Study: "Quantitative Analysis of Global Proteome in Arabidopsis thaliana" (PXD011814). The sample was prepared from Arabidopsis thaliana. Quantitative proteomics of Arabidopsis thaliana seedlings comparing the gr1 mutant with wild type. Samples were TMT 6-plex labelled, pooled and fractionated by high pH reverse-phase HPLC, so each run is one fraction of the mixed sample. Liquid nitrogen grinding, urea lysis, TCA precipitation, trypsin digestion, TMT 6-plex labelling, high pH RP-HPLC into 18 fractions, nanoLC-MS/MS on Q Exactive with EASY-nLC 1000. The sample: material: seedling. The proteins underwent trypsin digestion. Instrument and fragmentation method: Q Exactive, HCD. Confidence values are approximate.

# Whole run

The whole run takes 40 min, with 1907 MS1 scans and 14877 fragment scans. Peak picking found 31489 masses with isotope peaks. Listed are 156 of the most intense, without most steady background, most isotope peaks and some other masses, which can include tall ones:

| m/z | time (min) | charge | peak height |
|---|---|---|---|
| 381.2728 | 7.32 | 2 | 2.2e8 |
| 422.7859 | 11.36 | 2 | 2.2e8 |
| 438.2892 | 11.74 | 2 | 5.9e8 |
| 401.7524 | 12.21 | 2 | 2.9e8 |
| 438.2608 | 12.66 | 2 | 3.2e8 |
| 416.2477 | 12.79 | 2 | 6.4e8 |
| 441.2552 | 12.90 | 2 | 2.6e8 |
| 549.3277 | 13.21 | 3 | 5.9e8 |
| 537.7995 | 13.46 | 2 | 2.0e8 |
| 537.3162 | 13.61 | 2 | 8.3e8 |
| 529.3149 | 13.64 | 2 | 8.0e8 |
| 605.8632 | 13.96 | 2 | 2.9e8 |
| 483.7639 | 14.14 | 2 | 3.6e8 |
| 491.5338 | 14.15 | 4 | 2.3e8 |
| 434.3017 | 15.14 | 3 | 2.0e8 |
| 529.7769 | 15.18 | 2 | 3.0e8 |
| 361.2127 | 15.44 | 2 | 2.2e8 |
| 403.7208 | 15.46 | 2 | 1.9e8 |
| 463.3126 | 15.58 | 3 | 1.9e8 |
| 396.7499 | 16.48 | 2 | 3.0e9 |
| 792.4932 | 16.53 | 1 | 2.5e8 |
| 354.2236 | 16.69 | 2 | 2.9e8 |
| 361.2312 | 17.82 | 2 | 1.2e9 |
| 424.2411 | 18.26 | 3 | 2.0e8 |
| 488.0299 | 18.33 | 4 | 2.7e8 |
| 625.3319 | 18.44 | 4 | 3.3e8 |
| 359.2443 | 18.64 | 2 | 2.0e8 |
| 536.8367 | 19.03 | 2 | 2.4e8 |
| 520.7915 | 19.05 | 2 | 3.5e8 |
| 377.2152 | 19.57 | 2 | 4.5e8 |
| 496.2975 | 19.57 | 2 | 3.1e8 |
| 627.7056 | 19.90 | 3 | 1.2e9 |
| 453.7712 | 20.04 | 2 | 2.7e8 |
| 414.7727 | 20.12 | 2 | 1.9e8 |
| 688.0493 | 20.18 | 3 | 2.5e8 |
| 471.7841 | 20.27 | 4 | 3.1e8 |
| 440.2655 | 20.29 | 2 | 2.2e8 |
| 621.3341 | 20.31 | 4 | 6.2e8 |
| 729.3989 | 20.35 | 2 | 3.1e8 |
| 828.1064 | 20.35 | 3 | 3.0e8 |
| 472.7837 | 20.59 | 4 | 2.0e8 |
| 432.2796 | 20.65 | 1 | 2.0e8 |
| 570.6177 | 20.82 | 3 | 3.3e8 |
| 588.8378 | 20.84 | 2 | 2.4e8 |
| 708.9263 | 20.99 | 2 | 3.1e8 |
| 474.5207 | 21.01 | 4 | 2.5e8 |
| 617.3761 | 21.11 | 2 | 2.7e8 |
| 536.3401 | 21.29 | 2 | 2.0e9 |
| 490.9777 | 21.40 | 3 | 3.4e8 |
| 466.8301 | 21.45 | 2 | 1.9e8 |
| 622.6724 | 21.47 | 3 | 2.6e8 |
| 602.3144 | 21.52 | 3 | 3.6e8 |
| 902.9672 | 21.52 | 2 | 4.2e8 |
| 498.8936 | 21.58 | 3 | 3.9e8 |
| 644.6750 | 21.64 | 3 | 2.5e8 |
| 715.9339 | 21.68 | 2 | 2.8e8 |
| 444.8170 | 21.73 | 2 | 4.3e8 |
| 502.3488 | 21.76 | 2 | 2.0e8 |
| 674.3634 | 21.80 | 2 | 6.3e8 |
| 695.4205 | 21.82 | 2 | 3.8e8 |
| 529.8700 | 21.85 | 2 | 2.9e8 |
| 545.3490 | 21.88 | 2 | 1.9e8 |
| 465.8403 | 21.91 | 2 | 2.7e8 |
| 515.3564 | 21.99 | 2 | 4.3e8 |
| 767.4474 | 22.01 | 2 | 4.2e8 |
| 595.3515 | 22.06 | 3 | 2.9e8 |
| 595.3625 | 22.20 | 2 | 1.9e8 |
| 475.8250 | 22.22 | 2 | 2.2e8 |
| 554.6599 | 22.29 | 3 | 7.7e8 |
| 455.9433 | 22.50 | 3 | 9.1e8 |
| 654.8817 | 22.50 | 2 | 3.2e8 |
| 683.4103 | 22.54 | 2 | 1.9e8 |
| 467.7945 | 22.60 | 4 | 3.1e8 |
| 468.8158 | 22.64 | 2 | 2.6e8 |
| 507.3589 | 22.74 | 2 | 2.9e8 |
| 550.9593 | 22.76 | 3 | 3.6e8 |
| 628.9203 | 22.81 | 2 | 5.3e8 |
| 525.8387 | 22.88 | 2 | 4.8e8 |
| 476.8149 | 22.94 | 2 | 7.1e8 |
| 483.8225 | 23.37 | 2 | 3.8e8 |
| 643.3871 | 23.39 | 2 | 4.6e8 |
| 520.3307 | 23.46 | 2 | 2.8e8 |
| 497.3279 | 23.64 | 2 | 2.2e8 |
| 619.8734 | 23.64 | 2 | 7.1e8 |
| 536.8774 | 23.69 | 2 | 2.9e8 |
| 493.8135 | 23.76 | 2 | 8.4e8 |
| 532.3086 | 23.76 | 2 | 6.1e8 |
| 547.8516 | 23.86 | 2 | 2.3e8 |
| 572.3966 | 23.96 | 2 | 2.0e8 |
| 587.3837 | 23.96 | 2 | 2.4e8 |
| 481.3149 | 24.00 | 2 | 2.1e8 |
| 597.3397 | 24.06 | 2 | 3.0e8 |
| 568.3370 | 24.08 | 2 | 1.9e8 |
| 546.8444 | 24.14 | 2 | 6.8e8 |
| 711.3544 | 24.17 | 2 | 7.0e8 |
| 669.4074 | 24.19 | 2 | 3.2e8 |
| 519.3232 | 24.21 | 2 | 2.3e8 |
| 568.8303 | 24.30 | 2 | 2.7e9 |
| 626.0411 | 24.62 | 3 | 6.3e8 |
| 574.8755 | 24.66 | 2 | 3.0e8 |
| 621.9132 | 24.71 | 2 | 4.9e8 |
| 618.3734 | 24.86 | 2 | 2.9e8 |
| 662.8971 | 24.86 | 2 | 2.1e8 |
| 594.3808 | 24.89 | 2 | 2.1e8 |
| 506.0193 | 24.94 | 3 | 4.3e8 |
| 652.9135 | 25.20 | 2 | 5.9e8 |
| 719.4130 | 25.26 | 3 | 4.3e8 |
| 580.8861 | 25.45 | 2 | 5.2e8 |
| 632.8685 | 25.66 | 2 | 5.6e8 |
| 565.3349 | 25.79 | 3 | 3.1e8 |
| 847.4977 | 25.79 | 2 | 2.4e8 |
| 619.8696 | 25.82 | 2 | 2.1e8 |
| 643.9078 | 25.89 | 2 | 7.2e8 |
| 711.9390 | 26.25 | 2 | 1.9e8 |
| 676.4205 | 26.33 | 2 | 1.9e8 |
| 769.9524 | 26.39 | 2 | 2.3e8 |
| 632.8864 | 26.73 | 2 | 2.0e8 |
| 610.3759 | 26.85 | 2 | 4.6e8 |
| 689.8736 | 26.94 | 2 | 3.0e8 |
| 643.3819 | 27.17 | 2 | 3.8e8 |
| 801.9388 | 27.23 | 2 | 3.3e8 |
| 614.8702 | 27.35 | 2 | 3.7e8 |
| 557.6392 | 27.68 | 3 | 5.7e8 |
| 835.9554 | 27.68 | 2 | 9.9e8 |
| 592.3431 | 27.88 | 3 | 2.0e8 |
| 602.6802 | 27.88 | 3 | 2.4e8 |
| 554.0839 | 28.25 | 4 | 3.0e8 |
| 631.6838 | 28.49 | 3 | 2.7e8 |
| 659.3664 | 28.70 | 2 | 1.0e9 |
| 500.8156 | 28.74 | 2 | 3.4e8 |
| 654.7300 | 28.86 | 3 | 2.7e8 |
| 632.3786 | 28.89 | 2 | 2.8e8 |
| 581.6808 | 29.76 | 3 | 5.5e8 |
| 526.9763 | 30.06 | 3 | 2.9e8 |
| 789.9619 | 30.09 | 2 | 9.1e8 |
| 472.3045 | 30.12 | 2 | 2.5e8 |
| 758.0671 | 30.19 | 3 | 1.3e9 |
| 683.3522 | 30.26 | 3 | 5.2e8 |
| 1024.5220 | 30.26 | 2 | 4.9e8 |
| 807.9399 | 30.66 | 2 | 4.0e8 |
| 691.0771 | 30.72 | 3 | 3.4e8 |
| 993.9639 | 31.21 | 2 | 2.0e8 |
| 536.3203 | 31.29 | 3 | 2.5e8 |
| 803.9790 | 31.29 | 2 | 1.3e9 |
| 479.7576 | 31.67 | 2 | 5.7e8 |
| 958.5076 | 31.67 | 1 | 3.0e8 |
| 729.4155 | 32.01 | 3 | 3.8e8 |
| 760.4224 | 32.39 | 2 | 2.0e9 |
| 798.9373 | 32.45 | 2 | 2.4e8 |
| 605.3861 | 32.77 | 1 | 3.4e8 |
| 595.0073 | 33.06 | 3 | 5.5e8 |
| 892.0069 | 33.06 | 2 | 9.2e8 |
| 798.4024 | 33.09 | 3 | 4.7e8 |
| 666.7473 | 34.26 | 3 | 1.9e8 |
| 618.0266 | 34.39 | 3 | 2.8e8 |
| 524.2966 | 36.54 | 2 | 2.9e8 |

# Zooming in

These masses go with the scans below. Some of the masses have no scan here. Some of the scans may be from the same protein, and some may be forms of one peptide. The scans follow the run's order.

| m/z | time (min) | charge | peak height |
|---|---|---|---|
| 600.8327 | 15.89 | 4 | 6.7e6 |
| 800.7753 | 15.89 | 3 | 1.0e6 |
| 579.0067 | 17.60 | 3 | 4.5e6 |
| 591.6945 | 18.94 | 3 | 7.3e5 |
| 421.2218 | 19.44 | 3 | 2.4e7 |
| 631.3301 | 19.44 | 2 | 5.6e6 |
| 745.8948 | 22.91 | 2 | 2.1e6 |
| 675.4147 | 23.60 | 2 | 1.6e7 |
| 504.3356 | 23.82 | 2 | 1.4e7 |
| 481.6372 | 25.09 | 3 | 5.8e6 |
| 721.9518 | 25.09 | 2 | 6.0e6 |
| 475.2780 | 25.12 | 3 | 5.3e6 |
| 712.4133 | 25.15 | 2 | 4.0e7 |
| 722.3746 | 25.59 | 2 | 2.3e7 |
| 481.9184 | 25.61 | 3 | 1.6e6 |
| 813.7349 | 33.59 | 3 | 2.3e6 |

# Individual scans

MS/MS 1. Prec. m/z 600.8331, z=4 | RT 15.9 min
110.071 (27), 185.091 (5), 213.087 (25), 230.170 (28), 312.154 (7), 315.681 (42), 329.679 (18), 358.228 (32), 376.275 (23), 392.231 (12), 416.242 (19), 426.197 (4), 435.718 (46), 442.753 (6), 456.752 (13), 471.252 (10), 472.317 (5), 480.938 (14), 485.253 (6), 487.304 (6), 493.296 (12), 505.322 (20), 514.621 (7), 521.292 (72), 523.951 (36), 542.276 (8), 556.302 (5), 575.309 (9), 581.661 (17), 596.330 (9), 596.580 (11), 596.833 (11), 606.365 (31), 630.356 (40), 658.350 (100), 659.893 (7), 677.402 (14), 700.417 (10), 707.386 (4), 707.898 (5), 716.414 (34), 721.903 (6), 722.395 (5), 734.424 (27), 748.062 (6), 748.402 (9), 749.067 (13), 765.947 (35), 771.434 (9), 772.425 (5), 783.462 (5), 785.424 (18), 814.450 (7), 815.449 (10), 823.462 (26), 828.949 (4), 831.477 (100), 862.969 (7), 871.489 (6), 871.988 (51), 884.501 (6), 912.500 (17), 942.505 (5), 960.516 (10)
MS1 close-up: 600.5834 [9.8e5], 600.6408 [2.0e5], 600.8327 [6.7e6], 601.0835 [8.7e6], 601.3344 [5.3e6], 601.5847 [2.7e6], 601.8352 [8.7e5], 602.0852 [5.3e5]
Top hit: (+229.16)-QYHPDVNK(+229.16)EPGATEK(+229.16) (prob. 99%)
Source protein: Uncharacterized protein (At1g80030, A0A654EVN8)
Peak annotations: imm(H) 110.071, internal-PD-CO 185.091, internal-PD 213.087, whole tag 230.170, internal-PDV 312.154, b(3)++ 329.679, b(1) 358.228, y(1) 376.275, y(6)++ 416.242, internal-PDVN 426.197, b(5)++ 435.718, b(8)+++ 480.938, b(6)++ 485.253, y(2)-H2O 487.304, a(2) 493.296, y(2) 505.322, b(2) 521.292, b(9)+++ 523.951, b(7)++ 542.276, b(10)+++ 556.302, b(11)+++ 575.309, y(12)+++ 581.661, p-H2O++++ 596.330, p-NH3++++ 596.580, p-NH3++++ iso1 596.833, y(3) 606.365, a(3) 630.356, b(3) 658.350, y(4) 677.402, internal-VNK(+229.16)E 700.417, y(9)-NH3++ 707.898, y(9)++ 716.414, y(5) 734.424, y(10)++ 765.947, b(9)++ 785.424, y(6)-NH3 814.450, y(11)++ 823.462, y(6) 831.477, y(12)++ 871.988, internal-PDVNK(+229.16)E 912.500, y(7)-H2O 942.505, y(7) 960.516

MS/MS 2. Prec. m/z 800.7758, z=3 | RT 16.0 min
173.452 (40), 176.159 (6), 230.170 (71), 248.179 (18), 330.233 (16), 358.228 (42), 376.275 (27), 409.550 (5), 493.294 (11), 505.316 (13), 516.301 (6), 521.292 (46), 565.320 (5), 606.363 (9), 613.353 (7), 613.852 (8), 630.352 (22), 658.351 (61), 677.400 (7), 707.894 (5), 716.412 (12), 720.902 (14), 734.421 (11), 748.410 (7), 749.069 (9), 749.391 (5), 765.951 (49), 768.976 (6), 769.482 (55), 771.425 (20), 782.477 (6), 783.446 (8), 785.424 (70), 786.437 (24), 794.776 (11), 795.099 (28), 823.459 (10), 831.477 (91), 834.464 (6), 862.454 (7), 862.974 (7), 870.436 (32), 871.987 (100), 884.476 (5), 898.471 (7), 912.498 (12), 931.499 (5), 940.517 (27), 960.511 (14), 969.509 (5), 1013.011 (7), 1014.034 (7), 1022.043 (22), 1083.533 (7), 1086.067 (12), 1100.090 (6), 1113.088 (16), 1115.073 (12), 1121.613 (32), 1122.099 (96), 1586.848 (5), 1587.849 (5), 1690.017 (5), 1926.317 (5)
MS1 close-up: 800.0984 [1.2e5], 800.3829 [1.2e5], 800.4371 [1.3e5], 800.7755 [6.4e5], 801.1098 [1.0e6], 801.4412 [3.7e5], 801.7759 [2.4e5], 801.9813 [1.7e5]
Same neutral mass as scan 1, at another charge and at about the same time. The peaks in common include that scan's y(4), y(5), y(6), y(7), y(9)++, y(10)++, y(11)++ and y(12)++.
Top hit: (+229.16)-QYHPDVNK(+229.16)EPGATEK(+229.16) (prob. 99%)
Source protein: Uncharacterized protein (At1g80030, A0A654EVN8)
Peak annotations: whole tag 230.170, a(1) 330.233, b(1) 358.228, y(1) 376.275, a(2) 493.294, y(2) 505.316, b(2) 521.292, y(3) 606.363, a(3) 630.352, b(3) 658.351, y(4) 677.400, y(9)-NH3++ 707.894, y(9)++ 716.412, b(8)++ 720.902, y(5) 734.421, y(10)++ 765.951, b(9)++ 785.424, p-H2O+++ 794.776, p-NH3+++ 795.099, y(11)++ 823.459, y(6) 831.477, b(11)++ 862.454, y(12)-H2O++ 862.974, b(5) 870.436, y(12)++ 871.987, internal-PDVNK(+229.16)E 912.498, y(13)-H2O++ 931.499, y(13)++ 940.517, y(7) 960.511, b(6) 969.509, b(14)++ 1013.011, y(14)++ 1022.043, b(7) 1083.533

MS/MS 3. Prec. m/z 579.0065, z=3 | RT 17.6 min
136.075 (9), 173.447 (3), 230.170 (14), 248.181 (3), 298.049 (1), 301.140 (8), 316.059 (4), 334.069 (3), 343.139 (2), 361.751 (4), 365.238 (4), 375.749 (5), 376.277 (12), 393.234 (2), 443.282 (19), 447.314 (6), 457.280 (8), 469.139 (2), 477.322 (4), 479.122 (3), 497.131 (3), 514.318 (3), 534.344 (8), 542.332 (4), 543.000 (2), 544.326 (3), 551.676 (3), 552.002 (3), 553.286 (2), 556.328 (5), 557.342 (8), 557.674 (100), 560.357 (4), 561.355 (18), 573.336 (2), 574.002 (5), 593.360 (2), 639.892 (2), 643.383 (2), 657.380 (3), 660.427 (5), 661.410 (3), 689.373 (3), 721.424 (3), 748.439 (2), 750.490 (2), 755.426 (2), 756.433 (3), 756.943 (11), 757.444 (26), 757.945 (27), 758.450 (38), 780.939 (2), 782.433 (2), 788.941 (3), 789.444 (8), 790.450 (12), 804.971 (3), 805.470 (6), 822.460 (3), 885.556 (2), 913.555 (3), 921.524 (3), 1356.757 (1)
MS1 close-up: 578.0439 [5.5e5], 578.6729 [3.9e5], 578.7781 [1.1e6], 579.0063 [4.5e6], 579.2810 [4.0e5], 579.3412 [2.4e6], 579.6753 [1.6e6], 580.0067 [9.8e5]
Top hit: (+229.16)-YK(+229.16)YPTM(+15.99)TK(+229.16) (prob. 90%)
Source protein: ABC transporter E family member 2 (ABCE2, Q8LPJ4)
Peak annotations: imm(Y) 136.075, whole tag 230.170, a(1) 365.238, b(2)++ 375.749, y(1) 376.277, b(1) 393.234, b(3)++ 457.280, y(2) 477.322, b(5)++ 556.328, p-CH4SO+++ 557.674, y(3)-CH4SO 560.357, p-NH3+++ 573.336, y(4)-CH4SO 661.410, b(2) 750.490, y(5) 822.460, a(3) 885.556, b(3) 913.555, y(6)-CH4SO 921.524

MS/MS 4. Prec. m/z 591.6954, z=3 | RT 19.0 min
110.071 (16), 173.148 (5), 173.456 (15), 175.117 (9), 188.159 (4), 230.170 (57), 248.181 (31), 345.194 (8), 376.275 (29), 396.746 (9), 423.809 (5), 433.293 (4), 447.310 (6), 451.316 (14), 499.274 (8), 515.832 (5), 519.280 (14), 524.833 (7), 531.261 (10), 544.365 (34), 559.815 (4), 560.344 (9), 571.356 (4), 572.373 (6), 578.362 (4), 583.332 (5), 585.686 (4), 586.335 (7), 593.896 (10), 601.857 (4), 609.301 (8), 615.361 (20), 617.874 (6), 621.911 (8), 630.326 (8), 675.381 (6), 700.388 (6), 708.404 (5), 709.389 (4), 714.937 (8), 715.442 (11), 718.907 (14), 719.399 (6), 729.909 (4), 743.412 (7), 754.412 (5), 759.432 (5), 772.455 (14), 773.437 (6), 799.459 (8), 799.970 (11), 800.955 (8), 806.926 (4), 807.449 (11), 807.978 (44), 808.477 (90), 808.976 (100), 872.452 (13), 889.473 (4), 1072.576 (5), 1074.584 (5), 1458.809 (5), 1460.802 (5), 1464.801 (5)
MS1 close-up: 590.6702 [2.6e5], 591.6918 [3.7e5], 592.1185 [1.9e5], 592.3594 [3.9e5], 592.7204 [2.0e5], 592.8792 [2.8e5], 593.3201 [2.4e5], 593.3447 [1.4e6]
Top hit: (+229.16)-N(+0.98)GEVLEK(+229.16)PAK(+229.16) (prob. 99%)
Source protein: RPM1-interacting protein 4 (RIN4) family protein (At2g04410, F4IV84)
Peak annotations: whole tag 230.170, b(1) 345.194, y(1) 376.275, y(2) 447.310, y(4)++ 451.316, y(5)++ 515.832, b(3) 531.261, y(3) 544.365, y(6)++ 572.373, p-H2O+++ 585.686, b(7)++ 615.361, y(7)++ 621.911, b(4) 630.326, y(9)++ 714.937, y(9)++ iso1 715.442, b(5) 743.412, b(6) 872.452

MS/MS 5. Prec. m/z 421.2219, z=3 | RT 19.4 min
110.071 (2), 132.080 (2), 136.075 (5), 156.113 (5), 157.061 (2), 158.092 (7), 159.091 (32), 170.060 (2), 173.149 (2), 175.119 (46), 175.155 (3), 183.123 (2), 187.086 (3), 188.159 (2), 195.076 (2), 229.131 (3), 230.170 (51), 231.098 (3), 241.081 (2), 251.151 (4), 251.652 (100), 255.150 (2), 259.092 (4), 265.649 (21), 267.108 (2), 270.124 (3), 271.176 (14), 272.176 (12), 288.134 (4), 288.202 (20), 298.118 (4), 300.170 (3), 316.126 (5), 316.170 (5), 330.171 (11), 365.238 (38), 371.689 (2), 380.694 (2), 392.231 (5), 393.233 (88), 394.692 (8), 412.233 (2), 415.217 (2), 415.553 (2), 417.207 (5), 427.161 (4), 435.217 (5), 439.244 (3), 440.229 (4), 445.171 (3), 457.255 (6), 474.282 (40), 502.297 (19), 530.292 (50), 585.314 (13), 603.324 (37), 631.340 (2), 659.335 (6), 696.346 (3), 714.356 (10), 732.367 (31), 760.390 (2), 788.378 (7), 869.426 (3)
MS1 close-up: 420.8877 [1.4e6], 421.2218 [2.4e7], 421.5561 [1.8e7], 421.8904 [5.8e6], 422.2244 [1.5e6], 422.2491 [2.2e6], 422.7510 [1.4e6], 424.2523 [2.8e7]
Top hit: (+229.16)-YHEEWIR (prob. 99%)
Source protein: Multiple organellar RNA editing factor 8, chloroplastic/mitochondrial (MORF8, Q9LKA5)
Peak annotations: imm(H) 110.071, imm(Y) 136.075, y(1)-NH3 158.092, imm(W) 159.091, y(1) 175.119, y(3)-NH3++ 229.131, whole tag 230.170, internal-EE-CO 231.098, internal-EE-H2O 241.081, internal-EE 259.092, b(2)++ 265.649, internal-HE 267.108, y(2)-NH3 271.176, internal-WI-CO 272.176, internal-EW-CO 288.134, y(2) 288.202, internal-EW-H2O 298.118, internal-WI 300.170, internal-EW 316.126, b(3)++ 330.171, a(1) 365.238, b(1) 393.233, b(4)++ 394.692, p-H2O+++ 415.217, p-H2O+++ iso1 415.553, internal-EEW-H2O 427.161, y(6)++ 435.217, internal-EEW 445.171, y(3)-NH3 457.255, y(3) 474.282, a(2) 502.297, b(2) 530.292, y(4)-H2O 585.314, y(4) 603.324, a(3) 631.340, b(3) 659.335, y(5)-H2O 714.356, y(5) 732.367, b(4) 788.378, y(6) 869.426

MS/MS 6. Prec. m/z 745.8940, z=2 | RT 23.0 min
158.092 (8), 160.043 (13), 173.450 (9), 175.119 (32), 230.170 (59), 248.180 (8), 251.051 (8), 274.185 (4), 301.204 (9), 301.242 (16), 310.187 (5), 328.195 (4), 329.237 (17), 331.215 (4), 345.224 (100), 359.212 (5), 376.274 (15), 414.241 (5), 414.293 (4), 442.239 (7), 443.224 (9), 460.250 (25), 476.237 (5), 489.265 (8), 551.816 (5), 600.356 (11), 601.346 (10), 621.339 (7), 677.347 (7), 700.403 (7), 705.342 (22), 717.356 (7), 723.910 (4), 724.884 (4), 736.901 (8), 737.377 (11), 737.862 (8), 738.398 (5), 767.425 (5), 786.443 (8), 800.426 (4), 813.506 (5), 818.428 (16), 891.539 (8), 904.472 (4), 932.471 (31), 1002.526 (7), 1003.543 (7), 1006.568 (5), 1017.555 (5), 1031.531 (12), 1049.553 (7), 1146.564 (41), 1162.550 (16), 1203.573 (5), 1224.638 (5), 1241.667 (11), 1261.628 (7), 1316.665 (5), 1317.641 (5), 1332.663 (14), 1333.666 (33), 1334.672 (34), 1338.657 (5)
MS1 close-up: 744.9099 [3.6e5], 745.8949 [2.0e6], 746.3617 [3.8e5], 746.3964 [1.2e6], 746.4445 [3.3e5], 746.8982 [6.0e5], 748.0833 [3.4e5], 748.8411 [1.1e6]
Top hit: (+229.16)-VC(+57.02)SELNVDGLR (prob. 99%)
Source protein: Magnesium-chelatase subunit ChlI-1, chloroplastic (CHLI1, P16127)
Peak annotations: y(1)-NH3 158.092, y(1) 175.119, whole tag 230.170, a(1) 301.242, y(3)-NH3 328.195, b(1) 329.237, y(3) 345.224, y(4)-H2O 442.239, y(4)-NH3 443.224, y(4) 460.250, b(2) 489.265, a(4) 677.347, b(4) 705.342, p-NH3++ 737.377, y(7) 786.443, b(5)-H2O 800.426, b(5) 818.428, a(6) 904.472, b(6) 932.471, y(9) 1002.526, a(7) 1003.543, b(7) 1031.531, b(8) 1146.564, y(10) 1162.550, b(9) 1203.573, b(10) 1316.665

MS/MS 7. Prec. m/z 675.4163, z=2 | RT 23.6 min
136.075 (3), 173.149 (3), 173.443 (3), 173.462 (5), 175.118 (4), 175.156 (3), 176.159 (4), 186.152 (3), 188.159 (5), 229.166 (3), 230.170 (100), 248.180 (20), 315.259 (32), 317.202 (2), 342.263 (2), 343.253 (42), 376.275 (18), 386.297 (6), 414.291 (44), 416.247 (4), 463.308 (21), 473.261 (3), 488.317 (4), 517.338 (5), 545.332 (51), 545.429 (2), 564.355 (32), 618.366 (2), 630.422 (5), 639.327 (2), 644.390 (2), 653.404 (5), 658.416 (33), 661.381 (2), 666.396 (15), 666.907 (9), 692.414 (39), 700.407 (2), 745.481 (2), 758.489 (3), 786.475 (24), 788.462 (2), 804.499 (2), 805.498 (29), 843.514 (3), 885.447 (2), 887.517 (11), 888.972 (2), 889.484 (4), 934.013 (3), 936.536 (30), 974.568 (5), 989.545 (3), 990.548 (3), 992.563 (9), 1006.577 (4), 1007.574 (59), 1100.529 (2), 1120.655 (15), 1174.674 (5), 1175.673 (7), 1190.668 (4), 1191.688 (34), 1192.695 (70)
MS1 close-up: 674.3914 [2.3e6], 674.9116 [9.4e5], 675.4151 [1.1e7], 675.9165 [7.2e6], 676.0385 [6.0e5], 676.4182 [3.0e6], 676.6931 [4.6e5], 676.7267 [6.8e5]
Top hit: (+229.16)-IAMIQTSK(+229.16) (prob. 99%)
Source protein: 8-amino-7-oxononanoate synthase (MZB10.8, Q9SS82)
Peak annotations: whole tag 230.170, a(1) 315.259, b(1) 343.253, y(1) 376.275, a(2) 386.297, b(2) 414.291, y(2) 463.308, a(3) 517.338, b(3) 545.332, y(3) 564.355, a(4) 630.422, b(4) 658.416, p-NH3++ 666.907, y(4) 692.414, b(5) 786.475, y(5) 805.498, b(6) 887.517, y(6) 936.536, y(7)-NH3 990.548, y(7) 1007.574

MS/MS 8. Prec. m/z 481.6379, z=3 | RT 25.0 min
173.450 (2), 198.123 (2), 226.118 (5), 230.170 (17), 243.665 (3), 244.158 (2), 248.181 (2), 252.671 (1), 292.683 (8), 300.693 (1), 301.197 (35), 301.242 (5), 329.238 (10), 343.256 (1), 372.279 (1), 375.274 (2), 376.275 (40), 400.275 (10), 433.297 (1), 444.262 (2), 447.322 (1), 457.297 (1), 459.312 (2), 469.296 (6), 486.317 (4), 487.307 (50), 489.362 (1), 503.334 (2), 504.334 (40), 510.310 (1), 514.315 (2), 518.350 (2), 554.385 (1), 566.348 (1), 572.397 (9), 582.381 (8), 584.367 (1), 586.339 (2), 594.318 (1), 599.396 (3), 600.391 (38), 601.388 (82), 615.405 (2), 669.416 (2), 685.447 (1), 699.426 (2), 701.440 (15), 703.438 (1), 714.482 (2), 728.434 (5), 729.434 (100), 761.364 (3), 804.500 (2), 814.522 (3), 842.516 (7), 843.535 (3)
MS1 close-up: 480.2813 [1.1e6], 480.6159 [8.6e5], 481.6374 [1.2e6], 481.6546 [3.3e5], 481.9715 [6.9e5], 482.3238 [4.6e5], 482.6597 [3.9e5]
Top hit: (+229.16)-VASIEIPQK(+229.16) (prob. 99%)
Source protein: Importin N-terminal domain-containing protein (AXX17_At3g08530, A0A178VBV4)
Peak annotations: internal-PQ-CO 198.123, internal-PQ 226.118, whole tag 230.170, y(2)-NH3++ 244.158, y(2)++ 252.671, y(3)-NH3++ 292.683, y(3)++ 301.197, a(1) 301.242, b(1) 329.238, a(2) 372.279, y(1) 376.275, b(2) 400.275, a(3) 459.312, b(3)-H2O 469.296, b(3) 487.307, y(2) 504.334, a(4) 572.397, b(4)-H2O 582.381, b(4) 600.391, y(3) 601.388, a(5) 701.440, b(5) 729.434, a(6) 814.522, b(6) 842.516

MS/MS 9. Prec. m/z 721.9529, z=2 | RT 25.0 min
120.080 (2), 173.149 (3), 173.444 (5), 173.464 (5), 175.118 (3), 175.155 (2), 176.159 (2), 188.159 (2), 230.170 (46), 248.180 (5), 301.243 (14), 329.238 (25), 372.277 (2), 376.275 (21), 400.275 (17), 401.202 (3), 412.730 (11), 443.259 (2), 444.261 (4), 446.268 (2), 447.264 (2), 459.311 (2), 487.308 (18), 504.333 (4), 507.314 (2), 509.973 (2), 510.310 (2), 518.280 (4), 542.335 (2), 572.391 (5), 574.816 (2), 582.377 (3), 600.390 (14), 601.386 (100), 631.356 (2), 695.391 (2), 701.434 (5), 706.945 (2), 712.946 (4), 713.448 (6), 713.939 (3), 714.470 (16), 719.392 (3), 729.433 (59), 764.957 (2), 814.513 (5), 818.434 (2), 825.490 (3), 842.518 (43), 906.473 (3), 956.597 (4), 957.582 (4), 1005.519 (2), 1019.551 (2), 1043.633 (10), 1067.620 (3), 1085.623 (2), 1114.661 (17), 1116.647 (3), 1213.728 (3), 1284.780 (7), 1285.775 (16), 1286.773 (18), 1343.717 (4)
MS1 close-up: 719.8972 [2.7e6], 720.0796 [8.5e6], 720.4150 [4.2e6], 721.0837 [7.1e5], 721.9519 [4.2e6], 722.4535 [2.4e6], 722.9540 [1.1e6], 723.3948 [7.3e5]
The same neutral mass as scan 8, in a different charge state and at about the same time. Shared peaks include scan 8's b(2), b(3), b(4), b(5), b(6), y(1), y(2) and y(3).
Top hit: (+229.16)-VASIEIPQK(+229.16) (prob. 99%)
Source protein: Importin N-terminal domain-containing protein (AXX17_At3g08530, A0A178VBV4)
Peak annotations: whole tag 230.170, a(1) 301.243, b(1) 329.238, a(2) 372.277, y(1) 376.275, b(2) 400.275, internal-ASIE 401.202, a(3) 459.311, b(3) 487.308, y(2) 504.333, b(4)-H2O 582.377, b(4) 600.390, y(3) 601.386, a(5) 701.434, p-H2O++ 712.946, p-H2O++ iso1 713.448, y(4) 714.470, b(5) 729.433, b(6) 842.518, y(6) 956.597, y(7) 1043.633, b(8) 1067.620, y(8) 1114.661

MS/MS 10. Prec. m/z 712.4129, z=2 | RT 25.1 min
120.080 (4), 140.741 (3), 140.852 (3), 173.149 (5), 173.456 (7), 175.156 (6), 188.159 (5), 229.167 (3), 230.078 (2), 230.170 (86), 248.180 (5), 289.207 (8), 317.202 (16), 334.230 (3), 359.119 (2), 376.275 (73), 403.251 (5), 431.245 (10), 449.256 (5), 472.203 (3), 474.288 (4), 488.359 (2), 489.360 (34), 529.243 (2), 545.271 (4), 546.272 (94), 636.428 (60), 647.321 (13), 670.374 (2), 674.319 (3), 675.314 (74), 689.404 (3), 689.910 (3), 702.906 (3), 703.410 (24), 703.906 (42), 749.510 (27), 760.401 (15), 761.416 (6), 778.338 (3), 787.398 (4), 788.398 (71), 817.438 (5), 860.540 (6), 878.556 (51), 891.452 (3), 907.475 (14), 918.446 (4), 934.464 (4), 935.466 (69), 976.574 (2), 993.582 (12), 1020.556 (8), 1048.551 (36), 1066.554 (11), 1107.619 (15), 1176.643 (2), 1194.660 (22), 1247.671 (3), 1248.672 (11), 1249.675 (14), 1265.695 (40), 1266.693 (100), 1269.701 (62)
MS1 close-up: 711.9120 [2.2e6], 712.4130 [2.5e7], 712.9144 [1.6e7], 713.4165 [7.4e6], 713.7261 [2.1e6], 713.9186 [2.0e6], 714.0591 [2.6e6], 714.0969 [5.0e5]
Top hit: (+229.16)-SNDEIFIK(+229.16) (prob. 99%)
Source protein: RGG repeats nuclear RNA binding protein A (RGGA, O23523)
Peak annotations: imm(F) 120.080, internal-ND 230.078, whole tag 230.170, a(1) 289.207, b(1) 317.202, internal-NDE 359.119, y(1) 376.275, a(2) 403.251, b(2) 431.245, internal-NDEI 472.203, y(2) 489.360, b(3)-NH3 529.243, b(3) 546.272, y(3) 636.428, a(4) 647.321, b(4) 675.314, p-H2O++ 703.410, p-NH3++ 703.906, y(4) 749.510, a(5) 760.401, b(5) 788.398, y(5)-H2O 860.540, y(5) 878.556, a(6) 907.475, b(6)-NH3 918.446, b(6) 935.466, y(6) 993.582, a(7) 1020.556, b(7) 1048.551, y(7) 1107.619

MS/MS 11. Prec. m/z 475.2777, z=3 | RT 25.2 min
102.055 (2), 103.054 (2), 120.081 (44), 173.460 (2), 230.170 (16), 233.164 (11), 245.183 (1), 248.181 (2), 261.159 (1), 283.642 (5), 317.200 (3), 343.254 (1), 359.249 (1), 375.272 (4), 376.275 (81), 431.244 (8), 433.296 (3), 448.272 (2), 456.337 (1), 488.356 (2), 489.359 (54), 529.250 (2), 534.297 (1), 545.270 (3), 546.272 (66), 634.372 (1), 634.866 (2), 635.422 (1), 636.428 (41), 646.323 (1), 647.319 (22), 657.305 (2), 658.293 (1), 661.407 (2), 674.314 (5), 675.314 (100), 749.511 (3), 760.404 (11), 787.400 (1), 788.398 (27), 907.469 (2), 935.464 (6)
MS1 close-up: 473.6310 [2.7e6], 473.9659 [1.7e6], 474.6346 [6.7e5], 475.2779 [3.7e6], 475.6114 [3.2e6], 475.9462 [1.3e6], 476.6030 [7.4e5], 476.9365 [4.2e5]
The same neutral mass as scan 10, in a different charge state and at about the same time. Shared peaks include that scan's b(3), b(4), b(5), b(6), y(1), y(2), y(3) and y(4).
Top hit: (+229.16)-SNDEIFIK(+229.16) (prob. 99%)
Source protein: RGG repeats nuclear RNA binding protein A (RGGA, O23523)
Peak annotations: imm(E) 102.055, imm(F) 120.081, whole tag 230.170, internal-IF-CO 233.164, y(2)++ 245.183, internal-IF 261.159, b(1) 317.200, y(1)-NH3 359.249, y(1) 376.275, b(2) 431.244, y(2) 489.359, b(3)-NH3 529.250, b(3) 546.272, y(3) 636.428, a(4) 647.319, b(4)-H2O 657.305, b(4)-NH3 658.293, b(4) 675.314, y(4) 749.511, a(5) 760.404, b(5) 788.398, a(6) 907.469, b(6) 935.464

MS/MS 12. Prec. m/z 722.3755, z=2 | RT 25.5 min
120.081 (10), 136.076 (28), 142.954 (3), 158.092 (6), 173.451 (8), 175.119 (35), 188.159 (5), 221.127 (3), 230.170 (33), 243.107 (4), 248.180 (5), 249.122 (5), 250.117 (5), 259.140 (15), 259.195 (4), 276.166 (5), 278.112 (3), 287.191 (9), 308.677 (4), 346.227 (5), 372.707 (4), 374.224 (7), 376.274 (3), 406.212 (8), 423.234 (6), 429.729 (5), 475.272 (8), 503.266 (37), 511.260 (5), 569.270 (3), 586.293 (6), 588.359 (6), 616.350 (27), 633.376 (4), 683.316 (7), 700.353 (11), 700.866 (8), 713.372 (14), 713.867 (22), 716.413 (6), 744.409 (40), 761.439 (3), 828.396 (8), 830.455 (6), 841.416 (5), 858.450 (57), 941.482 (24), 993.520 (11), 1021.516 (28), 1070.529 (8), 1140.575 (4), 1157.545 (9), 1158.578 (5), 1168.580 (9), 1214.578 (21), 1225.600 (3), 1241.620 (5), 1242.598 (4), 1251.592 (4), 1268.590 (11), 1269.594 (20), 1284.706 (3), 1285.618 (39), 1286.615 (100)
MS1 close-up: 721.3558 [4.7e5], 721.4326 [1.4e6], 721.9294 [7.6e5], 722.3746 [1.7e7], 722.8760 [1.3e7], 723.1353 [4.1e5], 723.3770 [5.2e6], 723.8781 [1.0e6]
Top hit: (+229.16)-GSELQNYFTR (prob. 99%)
Source protein: ABC transporter E family member 2 (ABCE2, Q8LPJ4)
Peak annotations: imm(F) 120.081, imm(Y) 136.076, y(1)-NH3 158.092, y(1) 175.119, internal-FT-CO 221.127, whole tag 230.170, internal-QN 243.107, internal-FT 249.122, internal-NY-CO 250.117, y(2)-NH3 259.140, a(1) 259.195, y(2) 276.166, internal-NY 278.112, b(1) 287.191, a(2) 346.227, b(2) 374.224, y(3)-NH3 406.212, y(3) 423.234, a(3) 475.272, b(3) 503.266, y(4)-NH3 569.270, y(4) 586.293, b(4) 616.350, y(5)-NH3 683.316, p-H2O++ 713.372, p-NH3++ 713.867, a(5) 716.413, b(5) 744.409, y(6) 828.396, a(6) 830.455, b(6)-NH3 841.416, b(6) 858.450, y(7) 941.482, a(7) 993.520, b(7) 1021.516, y(8) 1070.529, y(9) 1157.545, b(8) 1168.580

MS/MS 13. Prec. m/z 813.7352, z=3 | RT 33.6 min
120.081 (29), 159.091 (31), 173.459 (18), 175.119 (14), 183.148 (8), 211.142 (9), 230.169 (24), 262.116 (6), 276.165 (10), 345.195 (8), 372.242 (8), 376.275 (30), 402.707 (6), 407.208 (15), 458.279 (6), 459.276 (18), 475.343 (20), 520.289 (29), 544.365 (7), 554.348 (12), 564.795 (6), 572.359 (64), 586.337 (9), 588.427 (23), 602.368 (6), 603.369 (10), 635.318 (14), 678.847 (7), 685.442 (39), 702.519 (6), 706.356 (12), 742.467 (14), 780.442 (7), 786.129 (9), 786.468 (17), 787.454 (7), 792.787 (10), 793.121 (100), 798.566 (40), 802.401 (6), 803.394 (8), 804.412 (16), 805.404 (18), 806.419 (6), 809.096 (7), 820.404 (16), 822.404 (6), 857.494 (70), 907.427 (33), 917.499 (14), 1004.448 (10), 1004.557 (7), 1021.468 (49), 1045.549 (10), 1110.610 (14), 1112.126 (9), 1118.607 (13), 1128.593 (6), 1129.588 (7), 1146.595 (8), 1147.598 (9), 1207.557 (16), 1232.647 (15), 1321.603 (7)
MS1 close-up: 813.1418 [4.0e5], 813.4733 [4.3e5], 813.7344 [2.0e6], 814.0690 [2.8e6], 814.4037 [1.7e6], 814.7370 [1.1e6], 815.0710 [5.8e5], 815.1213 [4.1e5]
Top hit: (+229.16)-AASLIGDFNNWNSNADIMTR (prob. 99%)
Source protein: 1,4-alpha-glucan-branching enzyme 2-2, chloroplastic/amyloplastic (SBE2.2, Q9LZS3)
Peak annotations: imm(F) 120.081, imm(W) 159.091, y(1) 175.119, whole tag 230.169, internal-FN 262.116, y(2) 276.165, b(2) 372.242, y(3) 407.208, b(3) 459.276, y(4) 520.289, a(4) 544.365, b(4)-H2O 554.348, b(4) 572.359, y(5) 635.318, b(5) 685.442, y(6) 706.356, b(6) 742.467, y(7)-H2O 802.401, y(7) 820.404, b(7) 857.494, y(8) 907.427, y(9)-NH3 1004.448, b(8) 1004.557, y(9) 1021.468, b(9) 1118.607, y(10) 1207.557, b(10) 1232.647, y(11) 1321.603

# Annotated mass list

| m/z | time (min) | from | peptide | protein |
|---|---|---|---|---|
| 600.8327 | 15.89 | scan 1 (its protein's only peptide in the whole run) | (+229.16)-QYHPDVNK(+229.16)EPGATEK(+229.16) | Uncharacterized protein (A0A654EVN8) (rests on one peptide) |
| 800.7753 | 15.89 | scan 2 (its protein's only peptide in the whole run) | (+229.16)-QYHPDVNK(+229.16)EPGATEK(+229.16) | Uncharacterized protein (A0A654EVN8) (rests on one peptide) |
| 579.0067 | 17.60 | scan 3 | (+229.16)-YK(+229.16)YPTM(+15.99)TK(+229.16) | ABCE2 |
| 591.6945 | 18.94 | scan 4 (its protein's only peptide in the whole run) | (+229.16)-N(+0.98)GEVLEK(+229.16)PAK(+229.16) | RPM1-interacting protein 4 (RIN4) family protein (F4IV84) (rests on one peptide) |
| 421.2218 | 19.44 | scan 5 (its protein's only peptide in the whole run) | (+229.16)-YHEEWIR | MORF8 (rests on one peptide) |
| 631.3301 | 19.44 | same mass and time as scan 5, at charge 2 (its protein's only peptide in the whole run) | (+229.16)-YHEEWIR | MORF8 (rests on one peptide) |
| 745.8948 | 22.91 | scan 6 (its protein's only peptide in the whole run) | (+229.16)-VC(+57.02)SELNVDGLR | CHLI1 (rests on one peptide) |
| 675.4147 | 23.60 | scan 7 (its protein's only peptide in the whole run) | (+229.16)-IAMIQTSK(+229.16) | MZB10.8 (rests on one peptide) |
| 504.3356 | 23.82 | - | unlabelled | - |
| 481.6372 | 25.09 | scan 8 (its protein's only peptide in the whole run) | (+229.16)-VASIEIPQK(+229.16) | Importin N-terminal domain-containing protein (A0A178VBV4) (rests on one peptide) |
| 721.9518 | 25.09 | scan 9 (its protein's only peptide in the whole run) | (+229.16)-VASIEIPQK(+229.16) | Importin N-terminal domain-containing protein (A0A178VBV4) (rests on one peptide) |
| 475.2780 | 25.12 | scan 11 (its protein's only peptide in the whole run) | (+229.16)-SNDEIFIK(+229.16) | RGGA (rests on one peptide) |
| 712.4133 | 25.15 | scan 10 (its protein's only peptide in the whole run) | (+229.16)-SNDEIFIK(+229.16) | RGGA (rests on one peptide) |
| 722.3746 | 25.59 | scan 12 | (+229.16)-GSELQNYFTR | ABCE2 |
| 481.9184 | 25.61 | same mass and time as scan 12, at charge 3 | (+229.16)-GSELQNYFTR | ABCE2 |
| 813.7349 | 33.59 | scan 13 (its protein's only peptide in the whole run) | (+229.16)-AASLIGDFNNWNSNADIMTR | SBE2.2 (rests on one peptide) |

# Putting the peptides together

- Scans 3 and 12: 2 peptides of ABC transporter E family member 2 (ABCE2, Q8LPJ4). These scans cover residues 149-158 and 350-357 of its 605 residues.